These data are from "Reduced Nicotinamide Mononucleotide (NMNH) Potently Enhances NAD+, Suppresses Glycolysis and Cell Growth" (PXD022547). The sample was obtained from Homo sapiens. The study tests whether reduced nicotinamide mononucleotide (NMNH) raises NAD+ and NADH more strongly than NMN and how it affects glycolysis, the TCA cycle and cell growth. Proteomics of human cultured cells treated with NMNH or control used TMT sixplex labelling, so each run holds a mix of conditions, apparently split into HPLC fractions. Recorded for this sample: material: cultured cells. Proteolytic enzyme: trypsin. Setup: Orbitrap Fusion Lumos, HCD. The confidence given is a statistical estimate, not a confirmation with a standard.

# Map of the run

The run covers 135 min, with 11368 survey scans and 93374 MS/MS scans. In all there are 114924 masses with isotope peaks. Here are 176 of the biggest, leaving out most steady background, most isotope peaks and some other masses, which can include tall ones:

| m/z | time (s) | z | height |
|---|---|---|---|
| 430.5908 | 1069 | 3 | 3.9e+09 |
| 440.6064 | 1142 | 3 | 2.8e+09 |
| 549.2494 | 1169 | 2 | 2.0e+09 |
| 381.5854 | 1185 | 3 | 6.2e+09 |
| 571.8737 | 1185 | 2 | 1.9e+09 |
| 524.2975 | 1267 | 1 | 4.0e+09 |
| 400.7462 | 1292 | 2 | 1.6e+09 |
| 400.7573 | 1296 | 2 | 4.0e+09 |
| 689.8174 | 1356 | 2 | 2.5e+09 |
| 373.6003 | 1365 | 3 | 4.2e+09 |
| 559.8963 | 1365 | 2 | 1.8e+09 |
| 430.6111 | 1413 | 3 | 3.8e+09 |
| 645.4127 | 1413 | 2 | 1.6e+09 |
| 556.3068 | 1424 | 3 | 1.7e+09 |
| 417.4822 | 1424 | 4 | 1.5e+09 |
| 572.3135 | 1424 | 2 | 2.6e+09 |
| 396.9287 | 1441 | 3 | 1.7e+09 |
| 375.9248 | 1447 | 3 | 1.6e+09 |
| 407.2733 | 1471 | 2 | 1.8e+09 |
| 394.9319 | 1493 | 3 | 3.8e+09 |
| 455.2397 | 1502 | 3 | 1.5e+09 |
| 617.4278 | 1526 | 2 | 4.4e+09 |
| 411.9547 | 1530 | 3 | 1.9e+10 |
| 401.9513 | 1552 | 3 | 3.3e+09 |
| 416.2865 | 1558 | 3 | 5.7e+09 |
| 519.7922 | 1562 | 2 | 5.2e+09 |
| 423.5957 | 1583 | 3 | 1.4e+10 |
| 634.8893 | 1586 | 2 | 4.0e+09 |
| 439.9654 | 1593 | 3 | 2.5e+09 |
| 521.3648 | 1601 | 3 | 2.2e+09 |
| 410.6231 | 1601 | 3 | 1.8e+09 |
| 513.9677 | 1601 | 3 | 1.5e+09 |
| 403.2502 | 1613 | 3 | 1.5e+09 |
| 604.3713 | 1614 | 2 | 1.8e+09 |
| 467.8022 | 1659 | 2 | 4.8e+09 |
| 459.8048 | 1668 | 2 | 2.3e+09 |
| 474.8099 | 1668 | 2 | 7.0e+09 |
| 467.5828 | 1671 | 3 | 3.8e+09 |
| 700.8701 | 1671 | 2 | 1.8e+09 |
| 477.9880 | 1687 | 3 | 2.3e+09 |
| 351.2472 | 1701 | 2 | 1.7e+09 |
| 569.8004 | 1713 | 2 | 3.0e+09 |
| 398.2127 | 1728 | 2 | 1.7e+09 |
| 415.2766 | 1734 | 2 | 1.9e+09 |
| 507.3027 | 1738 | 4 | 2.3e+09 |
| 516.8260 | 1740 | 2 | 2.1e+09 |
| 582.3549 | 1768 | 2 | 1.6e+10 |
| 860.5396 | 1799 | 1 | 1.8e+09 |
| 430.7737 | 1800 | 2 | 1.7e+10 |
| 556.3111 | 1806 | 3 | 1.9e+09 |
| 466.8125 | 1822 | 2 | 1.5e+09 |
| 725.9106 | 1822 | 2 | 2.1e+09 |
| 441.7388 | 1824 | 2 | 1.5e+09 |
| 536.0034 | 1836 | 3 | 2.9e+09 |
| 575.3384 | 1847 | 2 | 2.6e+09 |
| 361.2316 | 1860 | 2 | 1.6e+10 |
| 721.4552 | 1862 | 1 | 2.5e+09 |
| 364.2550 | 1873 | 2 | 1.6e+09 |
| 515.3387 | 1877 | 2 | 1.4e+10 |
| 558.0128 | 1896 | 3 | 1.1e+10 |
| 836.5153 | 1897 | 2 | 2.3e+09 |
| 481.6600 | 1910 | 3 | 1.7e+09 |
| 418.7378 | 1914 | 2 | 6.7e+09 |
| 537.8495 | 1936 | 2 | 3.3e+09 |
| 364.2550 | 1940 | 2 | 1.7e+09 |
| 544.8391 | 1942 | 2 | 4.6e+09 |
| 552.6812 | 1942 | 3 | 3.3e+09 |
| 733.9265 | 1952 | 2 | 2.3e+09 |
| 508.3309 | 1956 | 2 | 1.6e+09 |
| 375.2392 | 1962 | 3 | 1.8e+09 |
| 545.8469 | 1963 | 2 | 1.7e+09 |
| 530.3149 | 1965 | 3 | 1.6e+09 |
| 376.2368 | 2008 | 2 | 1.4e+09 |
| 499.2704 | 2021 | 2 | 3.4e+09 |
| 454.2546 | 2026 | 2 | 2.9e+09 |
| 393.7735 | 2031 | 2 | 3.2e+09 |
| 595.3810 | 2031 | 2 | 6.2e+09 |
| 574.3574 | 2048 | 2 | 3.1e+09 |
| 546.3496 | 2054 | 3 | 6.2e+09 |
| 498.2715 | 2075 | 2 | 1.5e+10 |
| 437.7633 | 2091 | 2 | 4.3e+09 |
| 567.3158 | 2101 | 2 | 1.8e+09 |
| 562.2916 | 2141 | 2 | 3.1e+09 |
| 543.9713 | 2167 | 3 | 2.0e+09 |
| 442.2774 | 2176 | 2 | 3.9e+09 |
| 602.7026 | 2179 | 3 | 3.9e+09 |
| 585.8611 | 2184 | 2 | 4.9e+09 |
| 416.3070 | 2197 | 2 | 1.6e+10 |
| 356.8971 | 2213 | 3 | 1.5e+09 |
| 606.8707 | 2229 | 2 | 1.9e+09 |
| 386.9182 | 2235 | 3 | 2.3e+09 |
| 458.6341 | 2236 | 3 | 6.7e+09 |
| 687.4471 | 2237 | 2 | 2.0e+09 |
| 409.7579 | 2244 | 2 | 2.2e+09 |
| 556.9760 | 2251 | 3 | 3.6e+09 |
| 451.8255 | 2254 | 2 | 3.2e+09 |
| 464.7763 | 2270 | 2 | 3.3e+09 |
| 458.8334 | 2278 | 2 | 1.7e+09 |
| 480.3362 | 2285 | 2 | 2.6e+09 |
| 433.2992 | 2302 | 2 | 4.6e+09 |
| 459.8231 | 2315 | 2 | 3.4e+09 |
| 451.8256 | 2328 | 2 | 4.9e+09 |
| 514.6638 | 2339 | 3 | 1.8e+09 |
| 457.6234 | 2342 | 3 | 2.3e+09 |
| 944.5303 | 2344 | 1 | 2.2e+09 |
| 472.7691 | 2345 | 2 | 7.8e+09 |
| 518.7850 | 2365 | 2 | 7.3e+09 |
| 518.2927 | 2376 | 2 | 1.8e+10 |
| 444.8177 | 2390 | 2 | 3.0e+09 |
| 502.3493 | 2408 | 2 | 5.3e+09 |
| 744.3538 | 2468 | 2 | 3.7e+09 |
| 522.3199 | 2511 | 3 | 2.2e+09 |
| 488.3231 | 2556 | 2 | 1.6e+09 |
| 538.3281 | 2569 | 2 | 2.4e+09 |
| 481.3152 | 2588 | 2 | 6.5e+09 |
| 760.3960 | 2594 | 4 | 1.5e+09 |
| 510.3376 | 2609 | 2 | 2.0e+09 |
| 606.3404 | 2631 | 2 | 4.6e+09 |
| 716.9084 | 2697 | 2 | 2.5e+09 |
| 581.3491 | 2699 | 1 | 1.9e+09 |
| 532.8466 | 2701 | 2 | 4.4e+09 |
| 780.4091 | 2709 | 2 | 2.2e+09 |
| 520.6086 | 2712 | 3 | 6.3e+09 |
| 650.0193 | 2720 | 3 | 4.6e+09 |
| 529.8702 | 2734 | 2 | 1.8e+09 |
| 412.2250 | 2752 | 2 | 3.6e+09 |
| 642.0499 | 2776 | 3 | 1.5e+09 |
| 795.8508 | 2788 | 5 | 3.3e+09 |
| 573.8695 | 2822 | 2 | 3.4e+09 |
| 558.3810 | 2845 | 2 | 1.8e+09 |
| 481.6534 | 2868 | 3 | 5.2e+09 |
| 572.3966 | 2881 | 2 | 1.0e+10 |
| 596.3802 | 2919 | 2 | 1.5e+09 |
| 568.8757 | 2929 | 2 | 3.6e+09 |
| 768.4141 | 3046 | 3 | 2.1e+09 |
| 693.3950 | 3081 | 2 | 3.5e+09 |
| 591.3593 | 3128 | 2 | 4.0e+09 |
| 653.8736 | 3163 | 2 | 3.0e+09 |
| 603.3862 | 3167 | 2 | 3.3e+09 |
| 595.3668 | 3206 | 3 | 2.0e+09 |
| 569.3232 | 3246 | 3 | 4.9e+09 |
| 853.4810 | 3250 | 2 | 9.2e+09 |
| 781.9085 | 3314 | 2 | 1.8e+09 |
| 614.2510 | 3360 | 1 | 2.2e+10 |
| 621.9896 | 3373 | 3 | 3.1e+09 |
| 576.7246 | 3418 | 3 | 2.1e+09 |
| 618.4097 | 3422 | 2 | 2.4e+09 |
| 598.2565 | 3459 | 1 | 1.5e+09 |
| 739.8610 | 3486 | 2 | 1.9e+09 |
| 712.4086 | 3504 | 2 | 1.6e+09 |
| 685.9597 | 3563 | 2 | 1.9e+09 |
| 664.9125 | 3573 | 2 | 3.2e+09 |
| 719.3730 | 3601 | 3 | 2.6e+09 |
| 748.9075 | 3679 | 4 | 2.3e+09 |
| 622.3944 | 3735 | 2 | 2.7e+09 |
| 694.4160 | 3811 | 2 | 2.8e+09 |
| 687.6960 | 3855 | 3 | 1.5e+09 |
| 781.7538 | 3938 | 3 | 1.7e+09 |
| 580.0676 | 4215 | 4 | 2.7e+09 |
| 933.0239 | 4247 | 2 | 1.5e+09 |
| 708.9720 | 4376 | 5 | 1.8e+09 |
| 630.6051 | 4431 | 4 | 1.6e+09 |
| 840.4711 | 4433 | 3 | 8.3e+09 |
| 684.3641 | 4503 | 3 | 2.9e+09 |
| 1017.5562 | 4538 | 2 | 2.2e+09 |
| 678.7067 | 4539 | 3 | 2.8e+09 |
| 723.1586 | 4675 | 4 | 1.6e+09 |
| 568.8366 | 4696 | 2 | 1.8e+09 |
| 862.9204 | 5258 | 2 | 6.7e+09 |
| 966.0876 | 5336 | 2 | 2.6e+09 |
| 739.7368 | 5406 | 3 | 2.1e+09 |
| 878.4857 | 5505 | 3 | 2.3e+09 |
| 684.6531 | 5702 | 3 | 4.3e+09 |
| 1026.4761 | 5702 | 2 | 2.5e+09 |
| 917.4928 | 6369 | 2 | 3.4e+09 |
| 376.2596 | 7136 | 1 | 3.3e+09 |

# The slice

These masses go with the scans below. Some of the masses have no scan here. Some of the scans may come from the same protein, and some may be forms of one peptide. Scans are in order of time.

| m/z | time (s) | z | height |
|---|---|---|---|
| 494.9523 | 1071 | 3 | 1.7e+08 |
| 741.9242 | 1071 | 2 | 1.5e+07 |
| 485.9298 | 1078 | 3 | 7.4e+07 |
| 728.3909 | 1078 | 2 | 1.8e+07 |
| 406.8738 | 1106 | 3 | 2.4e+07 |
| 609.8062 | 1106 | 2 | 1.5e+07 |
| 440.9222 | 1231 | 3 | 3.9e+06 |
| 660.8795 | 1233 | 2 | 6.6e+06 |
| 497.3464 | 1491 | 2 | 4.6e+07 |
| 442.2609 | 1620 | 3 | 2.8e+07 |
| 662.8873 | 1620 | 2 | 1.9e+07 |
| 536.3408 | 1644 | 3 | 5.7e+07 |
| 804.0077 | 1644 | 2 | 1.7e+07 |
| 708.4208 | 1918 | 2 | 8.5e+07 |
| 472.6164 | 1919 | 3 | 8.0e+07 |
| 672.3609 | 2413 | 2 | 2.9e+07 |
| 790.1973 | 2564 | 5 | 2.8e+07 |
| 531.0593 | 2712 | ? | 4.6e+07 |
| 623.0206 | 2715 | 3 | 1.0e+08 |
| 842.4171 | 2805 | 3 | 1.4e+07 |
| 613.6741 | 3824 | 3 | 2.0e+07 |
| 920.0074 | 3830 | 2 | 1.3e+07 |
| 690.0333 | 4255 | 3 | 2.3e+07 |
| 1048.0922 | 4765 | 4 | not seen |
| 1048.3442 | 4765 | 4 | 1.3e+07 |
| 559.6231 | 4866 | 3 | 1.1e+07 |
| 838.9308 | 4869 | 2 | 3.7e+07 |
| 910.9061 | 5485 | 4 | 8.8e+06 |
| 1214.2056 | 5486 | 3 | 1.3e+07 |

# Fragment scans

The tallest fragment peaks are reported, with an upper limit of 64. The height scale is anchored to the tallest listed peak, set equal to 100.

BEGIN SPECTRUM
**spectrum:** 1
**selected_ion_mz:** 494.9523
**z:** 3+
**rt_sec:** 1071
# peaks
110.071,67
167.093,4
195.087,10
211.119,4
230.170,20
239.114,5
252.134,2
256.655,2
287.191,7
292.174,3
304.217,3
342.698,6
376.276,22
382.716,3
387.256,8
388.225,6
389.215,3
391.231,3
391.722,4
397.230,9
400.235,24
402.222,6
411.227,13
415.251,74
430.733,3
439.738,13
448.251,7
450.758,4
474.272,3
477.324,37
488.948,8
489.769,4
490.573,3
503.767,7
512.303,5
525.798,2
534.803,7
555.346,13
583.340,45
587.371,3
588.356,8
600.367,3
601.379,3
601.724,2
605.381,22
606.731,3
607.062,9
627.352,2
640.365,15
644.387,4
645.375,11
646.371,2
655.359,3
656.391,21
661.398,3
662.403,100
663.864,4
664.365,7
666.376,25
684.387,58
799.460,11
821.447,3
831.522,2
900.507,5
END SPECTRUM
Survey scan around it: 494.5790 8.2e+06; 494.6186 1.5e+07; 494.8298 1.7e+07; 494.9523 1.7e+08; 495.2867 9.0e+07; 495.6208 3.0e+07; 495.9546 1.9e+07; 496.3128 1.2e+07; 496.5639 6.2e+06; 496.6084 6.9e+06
Assigned peaks: 376.276: y1; 477.324: y2; 605.381: y3; 662.403: y4; 799.460: y5; 400.235: y5^2+; 900.507: y6; 450.758: y6^2+; 534.803: y8^2+; 287.191: b1; 415.251: b2; 512.303: b3; 583.340: b4; 684.387: b5; 821.447: b6; 411.227: b6^2+; 439.738: b7^2+; 503.767: b8^2+; 587.371: y3-H2O; 588.356: y3-NH3; 644.387: y4-H2O; 645.375: y4-NH3; 391.231: y5-H2O^2+; 391.722: y5-NH3^2+; 525.798: y8-H2O^2+; 666.376: b5-H2O; 402.222: b6-H2O^2+; 430.733: b7-H2O^2+; 387.256: a2; 555.346: a4; 656.391: a5; 488.948: prec-H2O^3+; 167.093: int HG-CO; 195.087: int HG; 211.119: int TH-CO; 239.114: int TH; 110.071: imm H; 230.170: cleaved tag
Potential peptides:
1. (tmt)-GQPATHGQTK(tmt)	almost certain
From: Large ribosomal subunit protein uL3m (MRPL3, P09001)

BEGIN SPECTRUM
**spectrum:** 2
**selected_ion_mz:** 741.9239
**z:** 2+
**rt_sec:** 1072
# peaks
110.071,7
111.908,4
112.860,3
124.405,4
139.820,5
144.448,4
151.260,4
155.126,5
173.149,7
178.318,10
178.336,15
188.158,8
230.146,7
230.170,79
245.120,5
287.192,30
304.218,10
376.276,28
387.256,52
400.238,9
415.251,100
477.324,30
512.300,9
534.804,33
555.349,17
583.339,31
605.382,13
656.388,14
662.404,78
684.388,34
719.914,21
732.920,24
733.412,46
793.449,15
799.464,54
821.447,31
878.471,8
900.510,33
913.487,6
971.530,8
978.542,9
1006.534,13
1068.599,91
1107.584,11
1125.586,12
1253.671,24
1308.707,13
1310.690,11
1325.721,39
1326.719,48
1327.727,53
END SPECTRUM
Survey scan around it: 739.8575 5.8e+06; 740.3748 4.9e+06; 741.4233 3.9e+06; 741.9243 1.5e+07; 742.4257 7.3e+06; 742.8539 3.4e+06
The same neutral mass as scan 1, at another charge and at about the same time. The peaks in common include that scan's y1, y2, y3, y4, y5, y5^2+, y6 and y8^2+.
Assigned peaks: 376.276: y1; 477.324: y2; 605.382: y3; 662.404: y4; 799.464: y5; 400.238: y5^2+; 900.510: y6; 1068.599: y8; 534.804: y8^2+; 287.192: b1; 415.251: b2; 512.300: b3; 583.339: b4; 684.388: b5; 821.447: b6; 878.471: b7; 1006.534: b8; 1107.584: b9; 387.256: a2; 555.349: a4; 793.449: a6; 732.920: prec-H2O^2+; 733.412: prec-NH3^2+; 110.071: imm H; 230.170: cleaved tag
Potential peptides:
1. (tmt)-GQPATHGQTK(tmt)	almost certain
From: Large ribosomal subunit protein uL3m (MRPL3, P09001)

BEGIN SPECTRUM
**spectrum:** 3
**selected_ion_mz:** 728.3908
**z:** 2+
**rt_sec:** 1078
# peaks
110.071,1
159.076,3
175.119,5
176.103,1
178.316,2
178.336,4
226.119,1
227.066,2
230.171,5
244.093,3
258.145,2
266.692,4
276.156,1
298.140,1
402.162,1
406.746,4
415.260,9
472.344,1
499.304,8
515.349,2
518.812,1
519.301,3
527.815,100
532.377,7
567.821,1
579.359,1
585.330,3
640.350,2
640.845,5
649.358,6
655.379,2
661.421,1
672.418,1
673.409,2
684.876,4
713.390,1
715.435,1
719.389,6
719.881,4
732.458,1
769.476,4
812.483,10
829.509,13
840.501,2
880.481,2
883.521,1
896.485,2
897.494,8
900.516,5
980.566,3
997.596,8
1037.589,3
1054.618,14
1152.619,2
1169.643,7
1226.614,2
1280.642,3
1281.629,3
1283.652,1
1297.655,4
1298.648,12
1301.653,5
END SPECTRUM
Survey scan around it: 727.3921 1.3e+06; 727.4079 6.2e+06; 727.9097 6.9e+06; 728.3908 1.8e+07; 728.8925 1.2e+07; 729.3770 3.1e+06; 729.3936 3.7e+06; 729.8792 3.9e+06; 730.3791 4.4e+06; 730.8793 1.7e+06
Assigned peaks: 175.119: y1; 532.377: y2; 661.421: y3; 732.458: y4; 829.509: y5; 997.596: y7; 499.304: y7^2+; 1054.618: y8; 527.815: y8^2+; 1169.643: y9; 585.330: y9^2+; 649.358: y10^2+; 684.876: y11^2+; 159.076: b2; 402.162: b4; 515.349: y2-NH3; 715.435: y4-NH3; 812.483: y5-NH3; 883.521: y6-NH3; 980.566: y7-NH3; 1037.589: y8-NH3; 518.812: y8-H2O^2+; 519.301: y8-NH3^2+; 1152.619: y9-NH3; 640.350: y10-H2O^2+; 640.845: y10-NH3^2+; 719.389: prec-H2O^2+; 719.881: prec-NH3^2+; 226.119: int GPA; 244.093: int QD; 298.140: int PAE; 230.171: cleaved tag
Potential peptides:
1. SAQDGPAPAEK(tmt)R	almost certain
From: Zinc phosphodiesterase ELAC protein 2 (ELAC2, Q9BQ52)

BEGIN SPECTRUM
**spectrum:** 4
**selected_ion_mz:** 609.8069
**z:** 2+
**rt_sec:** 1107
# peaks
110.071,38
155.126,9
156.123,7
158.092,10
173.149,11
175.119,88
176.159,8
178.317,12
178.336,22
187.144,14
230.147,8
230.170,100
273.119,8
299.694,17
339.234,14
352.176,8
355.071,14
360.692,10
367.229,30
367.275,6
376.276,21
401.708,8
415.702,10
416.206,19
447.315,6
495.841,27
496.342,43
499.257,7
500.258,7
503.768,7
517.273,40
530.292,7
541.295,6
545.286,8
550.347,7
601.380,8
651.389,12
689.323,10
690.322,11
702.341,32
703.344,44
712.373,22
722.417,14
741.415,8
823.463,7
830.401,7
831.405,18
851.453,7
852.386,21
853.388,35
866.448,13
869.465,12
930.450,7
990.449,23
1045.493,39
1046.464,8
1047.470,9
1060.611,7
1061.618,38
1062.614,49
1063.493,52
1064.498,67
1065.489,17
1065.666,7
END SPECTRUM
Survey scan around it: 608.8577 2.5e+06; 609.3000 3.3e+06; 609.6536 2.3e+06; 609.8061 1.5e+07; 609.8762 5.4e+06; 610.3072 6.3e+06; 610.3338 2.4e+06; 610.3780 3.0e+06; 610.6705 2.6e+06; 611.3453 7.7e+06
Assigned peaks: 175.119: y1; 517.273: y4; 689.323: y6; 852.386: y7; 367.229: b1; 530.292: b2; 702.341: b4; 830.401: b5; 415.702: b5^2+; 158.092: y1-NH3; 273.119: y2-NH3; 339.234: a1; 110.071: imm H; 230.170: cleaved tag
Potential peptides:
1. (tmt)-HYGDQVDR	almost certain
From: Zinc phosphodiesterase ELAC protein 2 (ELAC2, Q9BQ52)

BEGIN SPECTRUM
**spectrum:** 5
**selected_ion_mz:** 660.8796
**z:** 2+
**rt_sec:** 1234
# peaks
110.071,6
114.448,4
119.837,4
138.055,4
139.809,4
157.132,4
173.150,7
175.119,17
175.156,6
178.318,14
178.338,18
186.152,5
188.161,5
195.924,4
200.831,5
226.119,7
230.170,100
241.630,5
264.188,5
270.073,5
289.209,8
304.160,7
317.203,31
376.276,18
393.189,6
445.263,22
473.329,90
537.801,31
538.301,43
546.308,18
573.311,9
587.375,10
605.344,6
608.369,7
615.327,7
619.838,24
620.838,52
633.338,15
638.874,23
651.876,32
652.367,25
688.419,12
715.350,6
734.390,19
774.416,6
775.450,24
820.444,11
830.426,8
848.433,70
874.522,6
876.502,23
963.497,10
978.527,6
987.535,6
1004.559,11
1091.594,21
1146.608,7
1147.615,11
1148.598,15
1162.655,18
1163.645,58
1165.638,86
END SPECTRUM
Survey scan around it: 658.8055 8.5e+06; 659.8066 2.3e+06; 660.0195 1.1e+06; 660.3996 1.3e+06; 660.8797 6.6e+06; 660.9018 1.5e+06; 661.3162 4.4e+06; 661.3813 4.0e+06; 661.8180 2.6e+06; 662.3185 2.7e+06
Assigned peaks: 376.276: y1; 473.329: y2; 587.375: y3; 688.419: y4; 775.450: y5; 876.502: y6; 1004.559: y7; 317.203: b1; 445.263: b2; 546.308: b3; 633.338: b4; 734.390: b5; 848.433: b6; 987.535: y7-NH3; 615.327: b4-H2O; 830.426: b6-H2O; 289.209: a1; 605.344: a4; 651.876: prec-H2O^2+; 652.367: prec-NH3^2+; 230.170: cleaved tag
Potential peptides:
1. (tmt)-SQTSTNPK(tmt)	almost certain
From: Regulation of nuclear pre-mRNA domain-containing protein 2 (RPRD2, Q5VT52)

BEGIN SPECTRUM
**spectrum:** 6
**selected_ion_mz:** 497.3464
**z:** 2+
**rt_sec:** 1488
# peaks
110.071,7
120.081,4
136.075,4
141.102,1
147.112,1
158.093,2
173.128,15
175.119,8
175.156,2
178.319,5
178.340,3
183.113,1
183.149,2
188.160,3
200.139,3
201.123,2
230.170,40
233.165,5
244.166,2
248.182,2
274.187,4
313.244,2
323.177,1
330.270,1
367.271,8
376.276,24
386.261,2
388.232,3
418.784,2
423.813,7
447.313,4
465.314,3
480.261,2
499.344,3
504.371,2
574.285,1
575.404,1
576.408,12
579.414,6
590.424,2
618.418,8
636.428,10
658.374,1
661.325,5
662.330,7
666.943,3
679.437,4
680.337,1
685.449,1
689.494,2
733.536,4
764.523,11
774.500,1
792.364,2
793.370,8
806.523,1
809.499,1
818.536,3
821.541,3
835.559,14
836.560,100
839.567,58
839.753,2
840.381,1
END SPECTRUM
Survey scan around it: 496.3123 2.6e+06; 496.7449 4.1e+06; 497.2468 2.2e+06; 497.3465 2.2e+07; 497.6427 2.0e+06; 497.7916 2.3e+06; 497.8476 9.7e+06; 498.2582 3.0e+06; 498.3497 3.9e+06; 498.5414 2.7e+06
Assigned peaks: nothing assigned
Potential peptides: unassigned

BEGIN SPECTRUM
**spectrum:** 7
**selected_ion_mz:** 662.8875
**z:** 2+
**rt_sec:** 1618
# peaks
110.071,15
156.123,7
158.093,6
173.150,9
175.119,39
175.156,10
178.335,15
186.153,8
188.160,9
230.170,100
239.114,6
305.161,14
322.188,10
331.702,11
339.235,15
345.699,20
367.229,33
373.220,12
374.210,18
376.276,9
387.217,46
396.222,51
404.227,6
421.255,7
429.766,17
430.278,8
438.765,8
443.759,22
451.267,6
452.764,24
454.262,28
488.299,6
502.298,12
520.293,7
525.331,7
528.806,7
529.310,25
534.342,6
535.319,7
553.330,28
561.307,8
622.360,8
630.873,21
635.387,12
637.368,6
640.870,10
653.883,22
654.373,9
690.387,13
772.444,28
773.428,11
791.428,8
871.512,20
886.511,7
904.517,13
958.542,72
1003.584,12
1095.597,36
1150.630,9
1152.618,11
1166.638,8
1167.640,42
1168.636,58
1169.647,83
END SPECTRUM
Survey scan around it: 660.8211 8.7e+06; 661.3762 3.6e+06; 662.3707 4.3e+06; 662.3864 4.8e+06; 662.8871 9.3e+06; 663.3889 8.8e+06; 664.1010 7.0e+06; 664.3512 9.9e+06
Assigned peaks: 175.119: y1; 322.188: y2; 421.255: y3; 534.342: y4; 635.387: y5; 772.444: y6; 871.512: y7; 958.542: y8; 367.229: b1; 454.262: b2; 553.330: b3; 690.387: b4; 345.699: b4^2+; 791.428: b5; 396.222: b5^2+; 904.517: b6; 452.764: b6^2+; 1003.584: b7; 502.298: b7^2+; 158.093: y1-NH3; 305.161: y2-NH3; 404.227: y3-NH3; 535.319: b3-H2O; 773.428: b5-H2O; 387.217: b5-H2O^2+; 886.511: b6-H2O; 443.759: b6-H2O^2+; 339.235: a1; 525.331: a3; 653.883: prec-H2O^2+; 654.373: prec-NH3^2+; 239.114: int HT; 451.267: int VHTL; 110.071: imm H; 230.170: cleaved tag
Potential peptides:
1. (tmt)-HSVHTLVFR	almost certain
From: Pleiotropic regulator 1 (PLRG1, O43660)

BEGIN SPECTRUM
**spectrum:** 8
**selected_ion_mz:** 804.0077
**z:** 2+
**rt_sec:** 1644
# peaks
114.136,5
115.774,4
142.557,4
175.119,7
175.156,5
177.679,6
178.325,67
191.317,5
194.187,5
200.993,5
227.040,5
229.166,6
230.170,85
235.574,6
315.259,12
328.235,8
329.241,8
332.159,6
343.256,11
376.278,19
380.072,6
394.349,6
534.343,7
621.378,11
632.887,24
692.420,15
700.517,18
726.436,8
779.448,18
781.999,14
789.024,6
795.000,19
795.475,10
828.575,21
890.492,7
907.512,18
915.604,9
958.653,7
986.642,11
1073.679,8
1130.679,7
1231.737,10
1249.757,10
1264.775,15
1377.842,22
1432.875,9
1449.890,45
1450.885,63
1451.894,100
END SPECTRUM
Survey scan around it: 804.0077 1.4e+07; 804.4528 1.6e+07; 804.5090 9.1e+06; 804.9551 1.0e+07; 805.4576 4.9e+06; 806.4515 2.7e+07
Assigned peaks: 376.278: y1; 534.343: y3; 621.378: y4; 692.420: y5; 779.448: y6; 907.512: y7; 1264.775: y8; 632.887: y8^2+; 343.256: b1; 700.517: b2; 828.575: b3; 915.604: b4; 986.642: b5; 1073.679: b6; 1130.679: b7; 1231.737: b8; 890.492: y7-NH3; 315.259: a1; 958.653: a5; 795.000: prec-H2O^2+; 230.170: cleaved tag
Potential peptides:
1. (tmt)-IK(tmt)QSASGTK(tmt)	almost certain
From: ATP-dependent 6-phosphofructokinase, platelet type (PFKP, Q01813) (or a close relative)

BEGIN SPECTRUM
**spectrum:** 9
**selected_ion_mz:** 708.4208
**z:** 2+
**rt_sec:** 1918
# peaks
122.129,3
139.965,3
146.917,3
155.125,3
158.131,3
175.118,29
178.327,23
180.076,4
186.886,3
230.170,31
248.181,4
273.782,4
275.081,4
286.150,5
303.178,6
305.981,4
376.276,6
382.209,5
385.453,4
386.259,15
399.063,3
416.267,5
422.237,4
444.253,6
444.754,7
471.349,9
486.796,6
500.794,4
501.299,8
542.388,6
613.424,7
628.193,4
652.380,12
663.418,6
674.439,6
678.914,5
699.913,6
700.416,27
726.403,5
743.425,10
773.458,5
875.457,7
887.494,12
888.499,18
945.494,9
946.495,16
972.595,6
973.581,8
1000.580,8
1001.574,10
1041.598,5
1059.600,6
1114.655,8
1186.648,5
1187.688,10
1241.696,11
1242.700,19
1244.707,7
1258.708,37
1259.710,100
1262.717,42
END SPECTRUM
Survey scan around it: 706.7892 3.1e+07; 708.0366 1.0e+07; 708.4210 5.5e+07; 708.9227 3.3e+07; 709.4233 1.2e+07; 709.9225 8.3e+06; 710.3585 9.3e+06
Assigned peaks: 175.118: y1; 303.178: y2; 416.267: y3; 945.494: y8; 471.349: b2; 542.388: b3; 613.424: b4; 773.458: b5; 887.494: b6; 444.253: b6^2+; 1000.580: b7; 500.794: b7^2+; 286.150: y2-NH3; 699.913: prec-NH3^2+; 230.170: cleaved tag; 1001.574: b7 isotope
Potential peptides:
1. LK(tmt)AAC(cam)NLLQR	almost certain
From: ATP-dependent 6-phosphofructokinase, platelet type (PFKP, Q01813)

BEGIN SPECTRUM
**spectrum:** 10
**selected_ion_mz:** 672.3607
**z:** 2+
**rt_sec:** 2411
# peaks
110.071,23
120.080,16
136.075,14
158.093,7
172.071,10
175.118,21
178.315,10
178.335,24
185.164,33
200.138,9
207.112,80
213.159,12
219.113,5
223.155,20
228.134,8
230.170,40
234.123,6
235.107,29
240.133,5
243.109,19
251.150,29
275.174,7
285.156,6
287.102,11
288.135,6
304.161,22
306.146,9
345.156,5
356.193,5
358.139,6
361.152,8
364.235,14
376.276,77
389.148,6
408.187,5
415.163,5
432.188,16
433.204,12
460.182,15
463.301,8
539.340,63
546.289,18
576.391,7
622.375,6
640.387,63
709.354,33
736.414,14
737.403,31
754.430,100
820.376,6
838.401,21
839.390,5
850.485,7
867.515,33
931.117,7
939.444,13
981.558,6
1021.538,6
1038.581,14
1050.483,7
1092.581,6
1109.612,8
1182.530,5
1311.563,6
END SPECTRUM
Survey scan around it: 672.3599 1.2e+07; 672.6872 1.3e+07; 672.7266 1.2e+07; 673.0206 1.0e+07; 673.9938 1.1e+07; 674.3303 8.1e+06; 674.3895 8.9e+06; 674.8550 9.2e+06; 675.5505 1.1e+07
Assigned peaks: 376.276: y1; 539.340: y2; 640.387: y3; 754.430: y4; 867.515: y5; 981.558: y6; 1038.581: y7; 1109.612: y8; 235.107: b2; 306.146: b3; 622.375: y3-H2O; 736.414: y4-H2O; 737.403: y4-NH3; 850.485: y5-NH3; 1092.581: y8-NH3; 288.135: b3-H2O; 345.156: b4-H2O; 460.182: b5-NH3; 207.112: a2; 172.071: int GN; 200.138: int NL-CO; 219.113: int FA; 228.134: int NL; 243.109: int AGN; 285.156: int GNL; 356.193: int AGNL; 120.080: imm F; 136.075: imm Y; 230.170: cleaved tag
Potential peptides:
1. SFAGNLNTYK(tmt)	almost certain
From: ATP-dependent 6-phosphofructokinase, platelet type (PFKP, Q01813)

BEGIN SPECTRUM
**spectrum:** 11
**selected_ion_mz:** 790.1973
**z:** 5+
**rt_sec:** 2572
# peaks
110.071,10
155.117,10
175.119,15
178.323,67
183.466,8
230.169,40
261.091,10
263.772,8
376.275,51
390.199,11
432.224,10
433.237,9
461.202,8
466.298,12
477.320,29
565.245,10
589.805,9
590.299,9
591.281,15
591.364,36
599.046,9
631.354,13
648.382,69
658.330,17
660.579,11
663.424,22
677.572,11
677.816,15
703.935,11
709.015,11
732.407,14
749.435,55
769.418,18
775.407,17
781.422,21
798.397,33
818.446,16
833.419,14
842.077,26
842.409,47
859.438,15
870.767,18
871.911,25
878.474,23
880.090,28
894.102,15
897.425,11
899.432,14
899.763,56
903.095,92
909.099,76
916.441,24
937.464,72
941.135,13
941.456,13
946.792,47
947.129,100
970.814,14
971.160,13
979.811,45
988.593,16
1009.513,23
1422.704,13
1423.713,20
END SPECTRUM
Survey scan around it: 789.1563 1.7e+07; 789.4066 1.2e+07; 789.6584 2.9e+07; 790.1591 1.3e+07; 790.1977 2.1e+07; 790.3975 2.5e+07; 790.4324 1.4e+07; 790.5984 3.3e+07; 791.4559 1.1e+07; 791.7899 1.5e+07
Assigned peaks: 376.275: y1; 477.320: y2; 591.364: y3; 648.382: y4; 749.435: y5; 878.474: y6; 1009.513: y7; 859.438: b7; 589.805: b9^2+; 658.330: b10^2+; 871.911: b15^2+; 798.397: b21^3+; 842.077: b22^3+; 880.090: b23^3+; 909.099: b24^3+; 946.792: b25^3+; 979.811: b26^3+; 631.354: y4-NH3; 732.407: y5-NH3; 941.456: b16-NH3^2+; 261.091: int ME; 461.202: int VMET; 110.071: imm H; 230.169: cleaved tag; 842.409: b22^3+ isotope; 947.129: b25^3+ isotope
Potential peptides:
1. (tmt)-TAPSGSEYRHPGASDRPQPTAMNSIVMETGNTK(tmt) isolated at M+1	highly likely
From: Pleiotropic regulator 1 (PLRG1, O43660)

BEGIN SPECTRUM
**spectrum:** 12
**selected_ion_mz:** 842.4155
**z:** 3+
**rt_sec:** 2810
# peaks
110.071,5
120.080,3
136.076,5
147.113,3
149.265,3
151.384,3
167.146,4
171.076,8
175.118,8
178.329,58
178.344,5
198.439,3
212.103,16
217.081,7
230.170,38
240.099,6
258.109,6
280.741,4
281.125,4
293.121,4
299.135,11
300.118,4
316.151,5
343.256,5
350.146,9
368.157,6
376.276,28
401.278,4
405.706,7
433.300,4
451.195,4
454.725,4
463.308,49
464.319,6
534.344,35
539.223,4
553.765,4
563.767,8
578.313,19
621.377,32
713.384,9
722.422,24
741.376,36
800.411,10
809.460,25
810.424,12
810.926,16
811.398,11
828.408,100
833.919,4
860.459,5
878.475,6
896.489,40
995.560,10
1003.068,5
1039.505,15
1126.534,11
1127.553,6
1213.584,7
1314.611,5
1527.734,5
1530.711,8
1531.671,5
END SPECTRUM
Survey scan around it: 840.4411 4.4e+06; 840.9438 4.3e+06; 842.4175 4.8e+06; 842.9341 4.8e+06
Assigned peaks: 376.276: y1; 463.308: y2; 534.344: y3; 621.377: y4; 722.422: y5; 809.460: y6; 896.489: y7; 995.560: y8; 578.313: b3; 741.376: b4; 828.408: b5; 1039.505: b7; 1126.534: b8; 1314.611: b10; 878.475: y7-H2O; 713.384: a4; 800.411: a5; 212.103: int PN; 217.081: int SE; 281.125: int SPN-H2O; 299.135: int SPN; 316.151: int SEV; 120.080: imm F; 136.076: imm Y; 230.170: cleaved tag
Potential peptides:
1. (tmt)-SFNYSPNSSTSEVSSTSASK(tmt)	almost certain
From: Regulation of nuclear pre-mRNA domain-containing protein 2 (RPRD2, Q5VT52)

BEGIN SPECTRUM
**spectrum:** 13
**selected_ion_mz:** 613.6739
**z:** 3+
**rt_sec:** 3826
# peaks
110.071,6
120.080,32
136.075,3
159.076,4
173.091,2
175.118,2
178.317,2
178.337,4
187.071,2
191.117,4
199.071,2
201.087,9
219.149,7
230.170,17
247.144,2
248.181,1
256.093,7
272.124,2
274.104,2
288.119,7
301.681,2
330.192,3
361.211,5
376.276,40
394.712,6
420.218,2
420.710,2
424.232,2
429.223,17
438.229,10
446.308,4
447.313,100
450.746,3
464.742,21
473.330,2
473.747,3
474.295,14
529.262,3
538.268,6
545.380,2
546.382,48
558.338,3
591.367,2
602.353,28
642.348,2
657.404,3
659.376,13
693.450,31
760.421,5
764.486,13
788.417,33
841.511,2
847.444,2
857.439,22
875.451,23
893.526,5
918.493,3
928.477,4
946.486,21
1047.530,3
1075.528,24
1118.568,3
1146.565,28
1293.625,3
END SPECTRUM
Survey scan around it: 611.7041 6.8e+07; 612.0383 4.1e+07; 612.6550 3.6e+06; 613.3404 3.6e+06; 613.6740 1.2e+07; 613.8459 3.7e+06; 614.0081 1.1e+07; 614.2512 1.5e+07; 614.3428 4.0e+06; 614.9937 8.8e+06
Assigned peaks: 376.276: y1; 447.313: y2; 546.382: y3; 693.450: y4; 764.486: y5; 893.526: y6; 361.211: b1; 474.295: b2; 602.353: b3; 659.376: b4; 788.417: b5; 875.451: b6; 946.486: b7; 1075.528: b8; 1146.565: b9; 1293.625: b10; 642.348: b4-NH3; 857.439: b6-H2O; 928.477: b7-H2O; 760.421: a5; 918.493: a7; 1047.530: a8; 1118.568: a9; 159.076: int SA; 173.091: int AE-CO; 187.071: int GE; 201.087: int AE; 219.149: int FV-CO; 247.144: int FV; 256.093: int GES-H2O; 272.124: int AEA; 274.104: int GES; 288.119: int ESA; 120.080: imm F; 230.170: cleaved tag
Potential peptides:
1. (tmt)-MLQGESAEAFVAK(tmt)	almost certain
From: U3 small nucleolar RNA-associated protein 6 homolog (UTP6, Q9NYH9)

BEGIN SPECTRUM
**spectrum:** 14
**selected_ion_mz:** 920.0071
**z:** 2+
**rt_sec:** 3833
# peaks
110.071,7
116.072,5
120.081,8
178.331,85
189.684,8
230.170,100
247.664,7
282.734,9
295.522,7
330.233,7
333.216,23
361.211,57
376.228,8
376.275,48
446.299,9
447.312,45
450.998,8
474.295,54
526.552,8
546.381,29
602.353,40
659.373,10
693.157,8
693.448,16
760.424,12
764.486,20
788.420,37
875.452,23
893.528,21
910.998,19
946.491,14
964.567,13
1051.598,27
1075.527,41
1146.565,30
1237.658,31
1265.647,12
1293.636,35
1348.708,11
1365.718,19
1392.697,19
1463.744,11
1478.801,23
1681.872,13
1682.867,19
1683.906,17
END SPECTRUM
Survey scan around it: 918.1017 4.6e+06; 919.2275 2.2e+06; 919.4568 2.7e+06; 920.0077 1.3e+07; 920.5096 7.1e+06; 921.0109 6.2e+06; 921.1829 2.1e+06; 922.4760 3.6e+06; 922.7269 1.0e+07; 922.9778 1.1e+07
Same neutral mass as scan 13, in a different charge state and at about the same time. Recurring here: that scan's b9, b10, y1, y2, y3, y4, y5 and y6.
Assigned peaks: 376.275: y1; 447.312: y2; 546.381: y3; 693.448: y4; 764.486: y5; 893.528: y6; 964.567: y7; 1051.598: y8; 1237.658: y10; 1365.718: y11; 1478.801: y12; 361.211: b1; 474.295: b2; 602.353: b3; 659.373: b4; 788.420: b5; 875.452: b6; 946.491: b7; 1075.527: b8; 1146.565: b9; 1293.636: b10; 1392.697: b11; 1463.744: b12; 1348.708: y11-NH3; 333.216: a1; 446.299: a2; 760.424: a5; 1265.647: a10; 910.998: prec-H2O^2+; 120.081: imm F; 230.170: cleaved tag
Potential peptides:
1. (tmt)-MLQGESAEAFVAK(tmt)	almost certain
From: U3 small nucleolar RNA-associated protein 6 homolog (UTP6, Q9NYH9)

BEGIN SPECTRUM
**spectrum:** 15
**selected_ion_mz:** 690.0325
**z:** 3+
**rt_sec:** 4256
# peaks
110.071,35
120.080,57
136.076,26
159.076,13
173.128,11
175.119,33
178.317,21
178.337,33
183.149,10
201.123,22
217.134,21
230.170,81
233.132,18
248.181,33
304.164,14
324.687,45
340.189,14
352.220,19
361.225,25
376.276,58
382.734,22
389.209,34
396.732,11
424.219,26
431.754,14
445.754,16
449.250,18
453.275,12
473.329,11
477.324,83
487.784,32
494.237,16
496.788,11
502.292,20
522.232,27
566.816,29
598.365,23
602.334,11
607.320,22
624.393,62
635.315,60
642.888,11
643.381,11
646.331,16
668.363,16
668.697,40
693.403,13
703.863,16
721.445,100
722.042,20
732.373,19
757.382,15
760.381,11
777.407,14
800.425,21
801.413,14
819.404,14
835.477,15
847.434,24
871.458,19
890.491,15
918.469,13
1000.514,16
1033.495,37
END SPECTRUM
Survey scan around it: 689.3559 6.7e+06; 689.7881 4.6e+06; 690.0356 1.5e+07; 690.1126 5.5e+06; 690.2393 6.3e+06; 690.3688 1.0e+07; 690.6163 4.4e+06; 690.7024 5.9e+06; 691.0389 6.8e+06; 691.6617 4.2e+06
Assigned peaks: 376.276: y1; 477.324: y2; 624.393: y3; 721.445: y4; 361.225: y4^2+; 522.232: b5; 635.315: b6; 732.373: b7; 819.404: b8; 918.469: b9; 1033.495: b10; 352.220: y4-H2O^2+; 566.816: y8-H2O^2+; 159.076: a2; 494.237: a5; 607.320: a6; 173.128: int LS-CO; 201.123: int LS; 449.250: int PTHL; 110.071: imm H; 120.080: imm F; 230.170: cleaved tag
Potential peptides:
1. DAPTHLPSVDLSNPFTK(tmt)	almost certain
From: Regulation of nuclear pre-mRNA domain-containing protein 2 (RPRD2, Q5VT52)

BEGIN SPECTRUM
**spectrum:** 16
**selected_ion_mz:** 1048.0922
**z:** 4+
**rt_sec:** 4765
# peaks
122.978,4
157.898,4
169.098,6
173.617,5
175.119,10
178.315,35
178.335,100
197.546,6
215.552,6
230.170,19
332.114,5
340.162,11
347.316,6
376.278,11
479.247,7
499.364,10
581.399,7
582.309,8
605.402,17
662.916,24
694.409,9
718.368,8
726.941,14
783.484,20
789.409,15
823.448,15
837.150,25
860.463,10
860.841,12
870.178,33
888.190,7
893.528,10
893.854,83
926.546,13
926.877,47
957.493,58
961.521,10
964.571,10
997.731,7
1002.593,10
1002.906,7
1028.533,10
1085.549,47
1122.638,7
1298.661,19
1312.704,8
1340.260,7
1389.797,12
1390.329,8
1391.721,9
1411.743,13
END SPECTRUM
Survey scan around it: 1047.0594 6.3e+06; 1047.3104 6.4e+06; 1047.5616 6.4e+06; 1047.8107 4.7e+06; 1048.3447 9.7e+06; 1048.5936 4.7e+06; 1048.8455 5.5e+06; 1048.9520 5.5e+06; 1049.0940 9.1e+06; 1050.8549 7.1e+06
Assigned peaks: 175.119: y1; 718.368: y7; 789.409: y8; 957.493: y10; 479.247: y10^2+; 1028.533: y11; 1085.549: y12; 1298.661: y14; 1411.743: y15; 1312.704: y24^2+; 997.731: b5; 499.364: b5^2+; 605.402: b7^2+; 662.916: b8^2+; 726.941: b9^2+; 783.484: b10^2+; 837.150: b16^3+; 870.178: b17^3+; 1340.260: b18^2+; 893.854: b18^3+; 1389.797: b19^2+; 926.877: b19^3+; 964.571: b20^3+; 1002.593: b21^3+; 169.098: int AP; 230.170: cleaved tag
Potential peptides:
1. (tmt)-LAIK(tmt)LPDDQIPK(tmt)TNC(cam)NVAVINVGAPAAGMNAAVR	almost certain
From: ATP-dependent 6-phosphofructokinase, platelet type (PFKP, Q01813)

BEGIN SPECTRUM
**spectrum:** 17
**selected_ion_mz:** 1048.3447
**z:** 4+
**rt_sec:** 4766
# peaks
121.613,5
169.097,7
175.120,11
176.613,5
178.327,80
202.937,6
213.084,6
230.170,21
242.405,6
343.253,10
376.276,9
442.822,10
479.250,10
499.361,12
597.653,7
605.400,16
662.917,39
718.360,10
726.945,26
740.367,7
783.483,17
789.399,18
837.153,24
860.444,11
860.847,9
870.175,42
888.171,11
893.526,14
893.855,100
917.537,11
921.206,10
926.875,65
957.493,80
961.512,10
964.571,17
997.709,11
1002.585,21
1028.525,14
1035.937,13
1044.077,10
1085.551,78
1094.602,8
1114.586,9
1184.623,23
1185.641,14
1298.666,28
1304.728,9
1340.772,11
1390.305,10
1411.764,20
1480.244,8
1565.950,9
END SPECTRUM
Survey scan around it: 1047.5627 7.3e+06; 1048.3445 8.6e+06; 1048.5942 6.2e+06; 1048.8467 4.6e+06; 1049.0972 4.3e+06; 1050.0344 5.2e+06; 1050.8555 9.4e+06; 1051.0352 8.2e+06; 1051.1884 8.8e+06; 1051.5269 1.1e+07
Assigned peaks: 175.120: y1; 718.360: y7; 789.399: y8; 860.444: y9; 957.493: y10; 479.250: y10^2+; 1028.525: y11; 1085.551: y12; 1184.623: y13; 1298.666: y14; 1411.764: y15; 343.253: b1; 442.822: b4^2+; 997.709: b5; 499.361: b5^2+; 605.400: b7^2+; 662.917: b8^2+; 726.945: b9^2+; 1565.950: b10; 783.483: b10^2+; 837.153: b16^3+; 870.175: b17^3+; 893.855: b18^3+; 926.875: b19^3+; 964.571: b20^3+; 1002.585: b21^3+; 169.097: int AP; 230.170: cleaved tag
Potential peptides:
1. (tmt)-LAIK(tmt)LPDDQIPK(tmt)TNC(cam)NVAVINVGAPAAGMNAAVR isolated at M+1	highly likely
2. (tmt)-LAIK(tmt)LPDDQIPK(tmt)TNC(cam)N(deam)VAVINVGAPAAGMNAAVR	less likely
3. (tmt)-LAIK(tmt)LPDDQIPK(tmt)TN(deam)C(cam)NVAVINVGAPAAGMNAAVR	less likely
The 1 Da shift has two readings: isotope or deamidation.
From: ATP-dependent 6-phosphofructokinase, platelet type (PFKP, Q01813)

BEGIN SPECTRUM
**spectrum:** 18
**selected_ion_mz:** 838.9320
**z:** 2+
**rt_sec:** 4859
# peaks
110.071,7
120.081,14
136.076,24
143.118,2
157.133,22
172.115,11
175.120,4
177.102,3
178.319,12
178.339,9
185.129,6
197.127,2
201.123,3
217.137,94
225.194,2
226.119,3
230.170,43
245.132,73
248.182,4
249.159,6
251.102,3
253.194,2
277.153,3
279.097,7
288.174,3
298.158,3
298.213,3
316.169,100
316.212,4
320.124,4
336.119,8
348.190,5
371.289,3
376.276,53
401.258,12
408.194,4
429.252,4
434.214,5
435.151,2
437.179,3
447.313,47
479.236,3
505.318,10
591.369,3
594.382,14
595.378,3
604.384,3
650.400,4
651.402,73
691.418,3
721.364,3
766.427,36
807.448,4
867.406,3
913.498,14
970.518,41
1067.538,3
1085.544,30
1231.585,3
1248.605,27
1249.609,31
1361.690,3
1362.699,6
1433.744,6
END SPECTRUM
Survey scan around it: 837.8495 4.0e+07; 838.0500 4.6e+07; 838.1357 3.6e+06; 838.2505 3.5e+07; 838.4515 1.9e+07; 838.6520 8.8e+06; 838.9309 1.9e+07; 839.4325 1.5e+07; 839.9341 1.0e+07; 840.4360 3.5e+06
Assigned peaks: 376.276: y1; 447.313: y2; 594.382: y3; 651.402: y4; 766.427: y5; 913.498: y6; 970.518: y7; 1085.544: y8; 1248.605: y9; 1361.690: y10; 245.132: b2; 316.169: b3; 429.252: b4; 1067.538: y8-H2O; 1231.585: y9-NH3; 298.158: b3-H2O; 217.137: a2; 288.174: a3; 401.258: a4; 157.133: int LA-CO; 185.129: int LA; 249.159: int IY-CO; 251.102: int YD-CO; 277.153: int IY; 279.097: int YD; 298.213: int LAI; 320.124: int DGF; 336.119: int YDG; 348.190: int AIY; 435.151: int DGFD; 120.081: imm F; 136.076: imm Y; 230.170: cleaved tag; 1249.609: y9 isotope
Potential peptides:
1. MLAIYDGFDGFAK(tmt)	almost certain
From: ATP-dependent 6-phosphofructokinase, platelet type (PFKP, Q01813)

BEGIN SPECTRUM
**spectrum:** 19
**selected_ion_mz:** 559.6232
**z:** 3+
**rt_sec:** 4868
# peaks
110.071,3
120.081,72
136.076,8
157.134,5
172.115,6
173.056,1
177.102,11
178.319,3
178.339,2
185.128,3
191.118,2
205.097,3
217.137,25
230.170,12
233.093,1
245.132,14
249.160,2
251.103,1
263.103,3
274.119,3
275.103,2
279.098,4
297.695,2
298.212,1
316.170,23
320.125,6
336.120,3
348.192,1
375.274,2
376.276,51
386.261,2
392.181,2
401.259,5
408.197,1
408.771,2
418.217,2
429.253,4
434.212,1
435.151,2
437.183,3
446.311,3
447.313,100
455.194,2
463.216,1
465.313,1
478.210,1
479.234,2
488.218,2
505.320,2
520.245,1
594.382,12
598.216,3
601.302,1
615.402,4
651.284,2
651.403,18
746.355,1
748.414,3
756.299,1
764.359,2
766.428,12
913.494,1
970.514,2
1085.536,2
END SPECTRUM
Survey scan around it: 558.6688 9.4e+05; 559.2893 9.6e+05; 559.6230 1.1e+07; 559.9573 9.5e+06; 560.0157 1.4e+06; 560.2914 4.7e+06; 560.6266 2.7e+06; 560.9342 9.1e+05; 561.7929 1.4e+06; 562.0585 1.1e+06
Same neutral mass as scan 18, in a different charge state and at about the same time. Shared peaks include that scan's y1, y2, y3, y4, y5, y6, y7 and y8.
Assigned peaks: 376.276: y1; 447.313: y2; 594.382: y3; 297.695: y3^2+; 651.403: y4; 766.428: y5; 913.494: y6; 970.514: y7; 1085.536: y8; 245.132: b2; 316.170: b3; 429.253: b4; 764.359: b7; 748.414: y5-H2O; 746.355: b7-H2O; 217.137: a2; 401.259: a4; 157.134: int LA-CO; 173.056: int DG; 177.102: int GF-CO; 185.128: int LA; 205.097: int GF; 251.103: int YD-CO; 263.103: int FD; 279.098: int YD; 298.212: int LAI; 320.125: int DGF; 336.120: int YDG; 348.192: int AIY; 392.181: int IYD; 435.151: int DGFD; 463.216: int AIYD; 120.081: imm F; 136.076: imm Y; 230.170: cleaved tag
Potential peptides:
1. MLAIYDGFDGFAK(tmt)	almost certain
From: ATP-dependent 6-phosphofructokinase, platelet type (PFKP, Q01813)

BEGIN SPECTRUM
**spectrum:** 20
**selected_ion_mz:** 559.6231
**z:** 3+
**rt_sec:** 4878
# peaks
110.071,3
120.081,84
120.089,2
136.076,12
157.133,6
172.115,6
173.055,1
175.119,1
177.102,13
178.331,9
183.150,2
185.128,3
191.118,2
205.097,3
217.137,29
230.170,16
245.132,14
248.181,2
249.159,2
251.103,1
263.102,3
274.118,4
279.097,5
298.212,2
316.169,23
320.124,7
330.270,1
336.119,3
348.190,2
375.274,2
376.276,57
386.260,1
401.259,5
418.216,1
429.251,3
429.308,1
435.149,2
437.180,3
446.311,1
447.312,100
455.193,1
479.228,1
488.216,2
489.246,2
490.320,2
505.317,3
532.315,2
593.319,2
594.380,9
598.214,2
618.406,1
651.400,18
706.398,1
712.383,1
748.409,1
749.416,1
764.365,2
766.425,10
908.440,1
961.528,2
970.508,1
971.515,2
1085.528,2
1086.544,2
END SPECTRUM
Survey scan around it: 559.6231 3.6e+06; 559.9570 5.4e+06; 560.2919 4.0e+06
The same precursor as scan 19 and at about the same time. Recurring here: that scan's b7, y1, y2, y3, y4, y5, y7 and y8.
Assigned peaks: 376.276: y1; 447.312: y2; 594.380: y3; 651.400: y4; 766.425: y5; 970.508: y7; 1085.528: y8; 245.132: b2; 316.169: b3; 429.251: b4; 764.365: b7; 748.409: y5-H2O; 217.137: a2; 401.259: a4; 157.133: int LA-CO; 173.055: int DG; 177.102: int GF-CO; 185.128: int LA; 205.097: int GF; 251.103: int YD-CO; 263.102: int FD; 279.097: int YD; 298.212: int LAI; 320.124: int DGF; 336.119: int YDG; 348.190: int AIY; 435.149: int DGFD; 120.081: imm F; 136.076: imm Y; 230.170: cleaved tag
Potential peptides:
1. MLAIYDGFDGFAK(tmt)	almost certain
From: ATP-dependent 6-phosphofructokinase, platelet type (PFKP, Q01813)

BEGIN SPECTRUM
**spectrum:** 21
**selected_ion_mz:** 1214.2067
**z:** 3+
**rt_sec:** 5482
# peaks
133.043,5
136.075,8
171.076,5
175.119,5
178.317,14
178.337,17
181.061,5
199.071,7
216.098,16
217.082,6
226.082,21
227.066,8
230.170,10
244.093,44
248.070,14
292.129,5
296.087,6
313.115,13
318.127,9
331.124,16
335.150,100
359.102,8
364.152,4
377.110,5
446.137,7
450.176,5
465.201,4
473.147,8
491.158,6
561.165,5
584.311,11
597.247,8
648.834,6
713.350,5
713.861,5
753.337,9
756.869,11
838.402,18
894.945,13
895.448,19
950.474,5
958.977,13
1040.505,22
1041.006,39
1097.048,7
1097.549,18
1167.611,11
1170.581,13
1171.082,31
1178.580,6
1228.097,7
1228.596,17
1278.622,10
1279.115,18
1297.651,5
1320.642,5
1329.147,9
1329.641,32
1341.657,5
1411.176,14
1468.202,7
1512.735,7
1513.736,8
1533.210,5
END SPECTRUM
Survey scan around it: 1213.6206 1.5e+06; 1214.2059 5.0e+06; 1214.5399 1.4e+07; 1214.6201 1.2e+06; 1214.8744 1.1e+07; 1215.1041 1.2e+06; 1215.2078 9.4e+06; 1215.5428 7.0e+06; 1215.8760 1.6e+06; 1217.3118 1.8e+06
Assigned peaks: 175.119: y1; 335.150: y2; 450.176: y3; 597.247: y4; 753.337: y6; 1167.611: y8; 584.311: y8^2+; 648.834: y9^2+; 713.350: y10^2+; 1512.735: y11; 756.869: y11^2+; 838.402: y12^2+; 894.945: y13^2+; 958.977: y14^2+; 1040.505: y15^2+; 1097.048: y16^2+; 1170.581: y17^2+; 1228.097: y18^2+; 1278.622: y19^2+; 1329.147: y20^2+; 244.093: b2; 331.124: b3; 491.158: b4; 318.127: y2-NH3; 217.082: y3-NH3^2+; 1320.642: y20-NH3^2+; 226.082: b2-H2O; 227.066: b2-NH3; 313.115: b3-H2O; 473.147: b4-H2O; 561.165: b5-NH3; 216.098: a2; 248.070: int SC(cam); 292.129: int YQ; 359.102: int ESC(cam)-H2O; 364.152: int TDF; 377.110: int ESC(cam); 465.201: int TTDF; 133.043: imm C(cam); 136.075: imm Y; 230.170: cleaved tag; 895.448: y13^2+ isotope; 1041.006: y15^2+ isotope; 1171.082: y17^2+ isotope; 1228.596: y18^2+ isotope; 1279.115: y19^2+ isotope; 1513.736: y11 isotope
Potential peptides:
1. NESC(cam)SENYTTDFIYQLYSEEGK(tmt)GVFDC(cam)R	almost certain
From: ATP-dependent 6-phosphofructokinase, platelet type (PFKP, Q01813)

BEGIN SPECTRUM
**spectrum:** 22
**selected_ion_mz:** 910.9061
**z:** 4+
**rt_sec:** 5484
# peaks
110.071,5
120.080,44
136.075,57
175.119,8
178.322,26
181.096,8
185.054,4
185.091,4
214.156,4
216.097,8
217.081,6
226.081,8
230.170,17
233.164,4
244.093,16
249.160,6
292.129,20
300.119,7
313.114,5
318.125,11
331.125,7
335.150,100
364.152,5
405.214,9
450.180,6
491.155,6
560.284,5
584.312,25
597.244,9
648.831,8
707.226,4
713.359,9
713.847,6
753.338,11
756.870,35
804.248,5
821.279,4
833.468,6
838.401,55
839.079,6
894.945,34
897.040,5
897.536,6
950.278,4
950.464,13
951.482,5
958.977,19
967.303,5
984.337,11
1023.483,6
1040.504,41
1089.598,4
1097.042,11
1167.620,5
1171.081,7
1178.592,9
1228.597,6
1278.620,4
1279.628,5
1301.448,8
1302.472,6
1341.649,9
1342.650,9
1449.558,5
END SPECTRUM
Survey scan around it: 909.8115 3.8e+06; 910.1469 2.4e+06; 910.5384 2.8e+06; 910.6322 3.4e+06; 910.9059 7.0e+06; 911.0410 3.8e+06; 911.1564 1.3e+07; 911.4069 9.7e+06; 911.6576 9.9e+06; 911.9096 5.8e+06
The same neutral mass as scan 21, at another charge and at about the same time. Recurring here: that scan's y10^2+, y11^2+, y12^2+, y13^2+, y14^2+, y15^2+, y16^2+ and y19^2+.
Assigned peaks: 175.119: y1; 335.150: y2; 450.180: y3; 597.244: y4; 753.338: y6; 1167.620: y8; 584.312: y8^2+; 648.831: y9^2+; 713.359: y10^2+; 756.870: y11^2+; 838.401: y12^2+; 894.945: y13^2+; 958.977: y14^2+; 1040.504: y15^2+; 1097.042: y16^2+; 1278.620: y19^2+; 244.093: b2; 331.125: b3; 491.155: b4; 707.226: b6; 821.279: b7; 984.337: b8; 1301.448: b11; 318.125: y2-NH3; 217.081: y3-NH3^2+; 1279.628: y9-NH3; 950.464: y14-NH3^2+; 226.081: b2-H2O; 313.114: b3-H2O; 804.248: b7-NH3; 967.303: b8-NH3; 216.097: a2; 292.129: int YQ; 364.152: int TDF; 405.214: int IYQ; 120.080: imm F; 136.075: imm Y; 230.170: cleaved tag
Potential peptides:
1. NESC(cam)SENYTTDFIYQLYSEEGK(tmt)GVFDC(cam)R	almost certain
From: ATP-dependent 6-phosphofructokinase, platelet type (PFKP, Q01813)

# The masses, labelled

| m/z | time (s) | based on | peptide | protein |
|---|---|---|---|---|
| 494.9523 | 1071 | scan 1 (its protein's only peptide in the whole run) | (tmt)-GQPATHGQTK(tmt) | MRPL3 (rests on one peptide) |
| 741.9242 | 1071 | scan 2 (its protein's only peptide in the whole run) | (tmt)-GQPATHGQTK(tmt) | MRPL3 (rests on one peptide) |
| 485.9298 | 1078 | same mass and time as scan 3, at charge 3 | SAQDGPAPAEK(tmt)R | ELAC2 |
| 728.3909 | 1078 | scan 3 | SAQDGPAPAEK(tmt)R | ELAC2 |
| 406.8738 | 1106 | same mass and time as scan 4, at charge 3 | (tmt)-HYGDQVDR | ELAC2 |
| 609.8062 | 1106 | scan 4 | (tmt)-HYGDQVDR | ELAC2 |
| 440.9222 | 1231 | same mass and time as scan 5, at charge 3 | (tmt)-SQTSTNPK(tmt) | RPRD2 |
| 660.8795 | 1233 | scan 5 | (tmt)-SQTSTNPK(tmt) | RPRD2 |
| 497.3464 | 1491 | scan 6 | unlabelled | - |
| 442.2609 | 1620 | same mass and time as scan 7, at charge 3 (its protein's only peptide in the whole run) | (tmt)-HSVHTLVFR | PLRG1 (rests on one peptide) |
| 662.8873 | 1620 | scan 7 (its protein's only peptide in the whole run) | (tmt)-HSVHTLVFR | PLRG1 (rests on one peptide) |
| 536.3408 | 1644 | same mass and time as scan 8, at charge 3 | (tmt)-IK(tmt)QSASGTK(tmt) | PFKP (or a close relative) |
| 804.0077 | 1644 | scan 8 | (tmt)-IK(tmt)QSASGTK(tmt) | PFKP (or a close relative) |
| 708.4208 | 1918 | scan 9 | LK(tmt)AAC(cam)NLLQR | PFKP |
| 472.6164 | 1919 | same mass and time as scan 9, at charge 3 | LK(tmt)AAC(cam)NLLQR | PFKP |
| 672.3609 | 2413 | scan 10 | SFAGNLNTYK(tmt) | PFKP |
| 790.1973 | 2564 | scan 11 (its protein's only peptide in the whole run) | (tmt)-TAPSGSEYRHPGASDRPQPTAMNSIVMETGNTK(tmt) isolated at M+1 | PLRG1 (rests on one peptide) |
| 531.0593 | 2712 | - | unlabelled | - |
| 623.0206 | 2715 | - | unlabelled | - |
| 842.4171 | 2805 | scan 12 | (tmt)-SFNYSPNSSTSEVSSTSASK(tmt) | RPRD2 |
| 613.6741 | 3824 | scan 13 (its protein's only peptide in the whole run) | (tmt)-MLQGESAEAFVAK(tmt) | UTP6 (rests on one peptide) |
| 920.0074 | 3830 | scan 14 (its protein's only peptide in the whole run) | (tmt)-MLQGESAEAFVAK(tmt) | UTP6 (rests on one peptide) |
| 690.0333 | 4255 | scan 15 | DAPTHLPSVDLSNPFTK(tmt) | RPRD2 |
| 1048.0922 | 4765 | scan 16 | (tmt)-LAIK(tmt)LPDDQIPK(tmt)TNC(cam)NVAVINVGAPAAGMNAAVR | PFKP |
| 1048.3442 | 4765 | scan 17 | (tmt)-LAIK(tmt)LPDDQIPK(tmt)TNC(cam)NVAVINVGAPAAGMNAAVR isolated at M+1 | PFKP |
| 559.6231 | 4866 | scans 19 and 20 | MLAIYDGFDGFAK(tmt) | PFKP |
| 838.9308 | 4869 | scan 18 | MLAIYDGFDGFAK(tmt) | PFKP |
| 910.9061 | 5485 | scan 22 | NESC(cam)SENYTTDFIYQLYSEEGK(tmt)GVFDC(cam)R | PFKP |
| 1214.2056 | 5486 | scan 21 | NESC(cam)SENYTTDFIYQLYSEEGK(tmt)GVFDC(cam)R | PFKP |

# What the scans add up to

- Scans 3 and 4: 2 peptides of Zinc phosphodiesterase ELAC protein 2 (ELAC2, Q9BQ52). These scans cover residues 466-477 and 527-534 of its 826 residues.
- Scans 5, 12 and 15: 3 peptides of Regulation of nuclear pre-mRNA domain-containing protein 2 (RPRD2, Q5VT52). These scans cover residues 170-177, 589-608 and 1230-1246 of its 1461 residues.
- Scans 7 and 11: 2 peptides of Pleiotropic regulator 1 (PLRG1, O43660). These scans cover residues 8-16 and 141-173 of its 514 residues.
- Scans 8, 9, 10, 16, 17, 18, 19, 20, 21 and 22: 6 peptides of ATP-dependent 6-phosphofructokinase, platelet type (PFKP, Q01813). These scans cover residues 108-117, 386-395, 397-430, 443-455, 566-574 and 638-665 of its 784 residues. 1 of the peptides could also come from a close relative.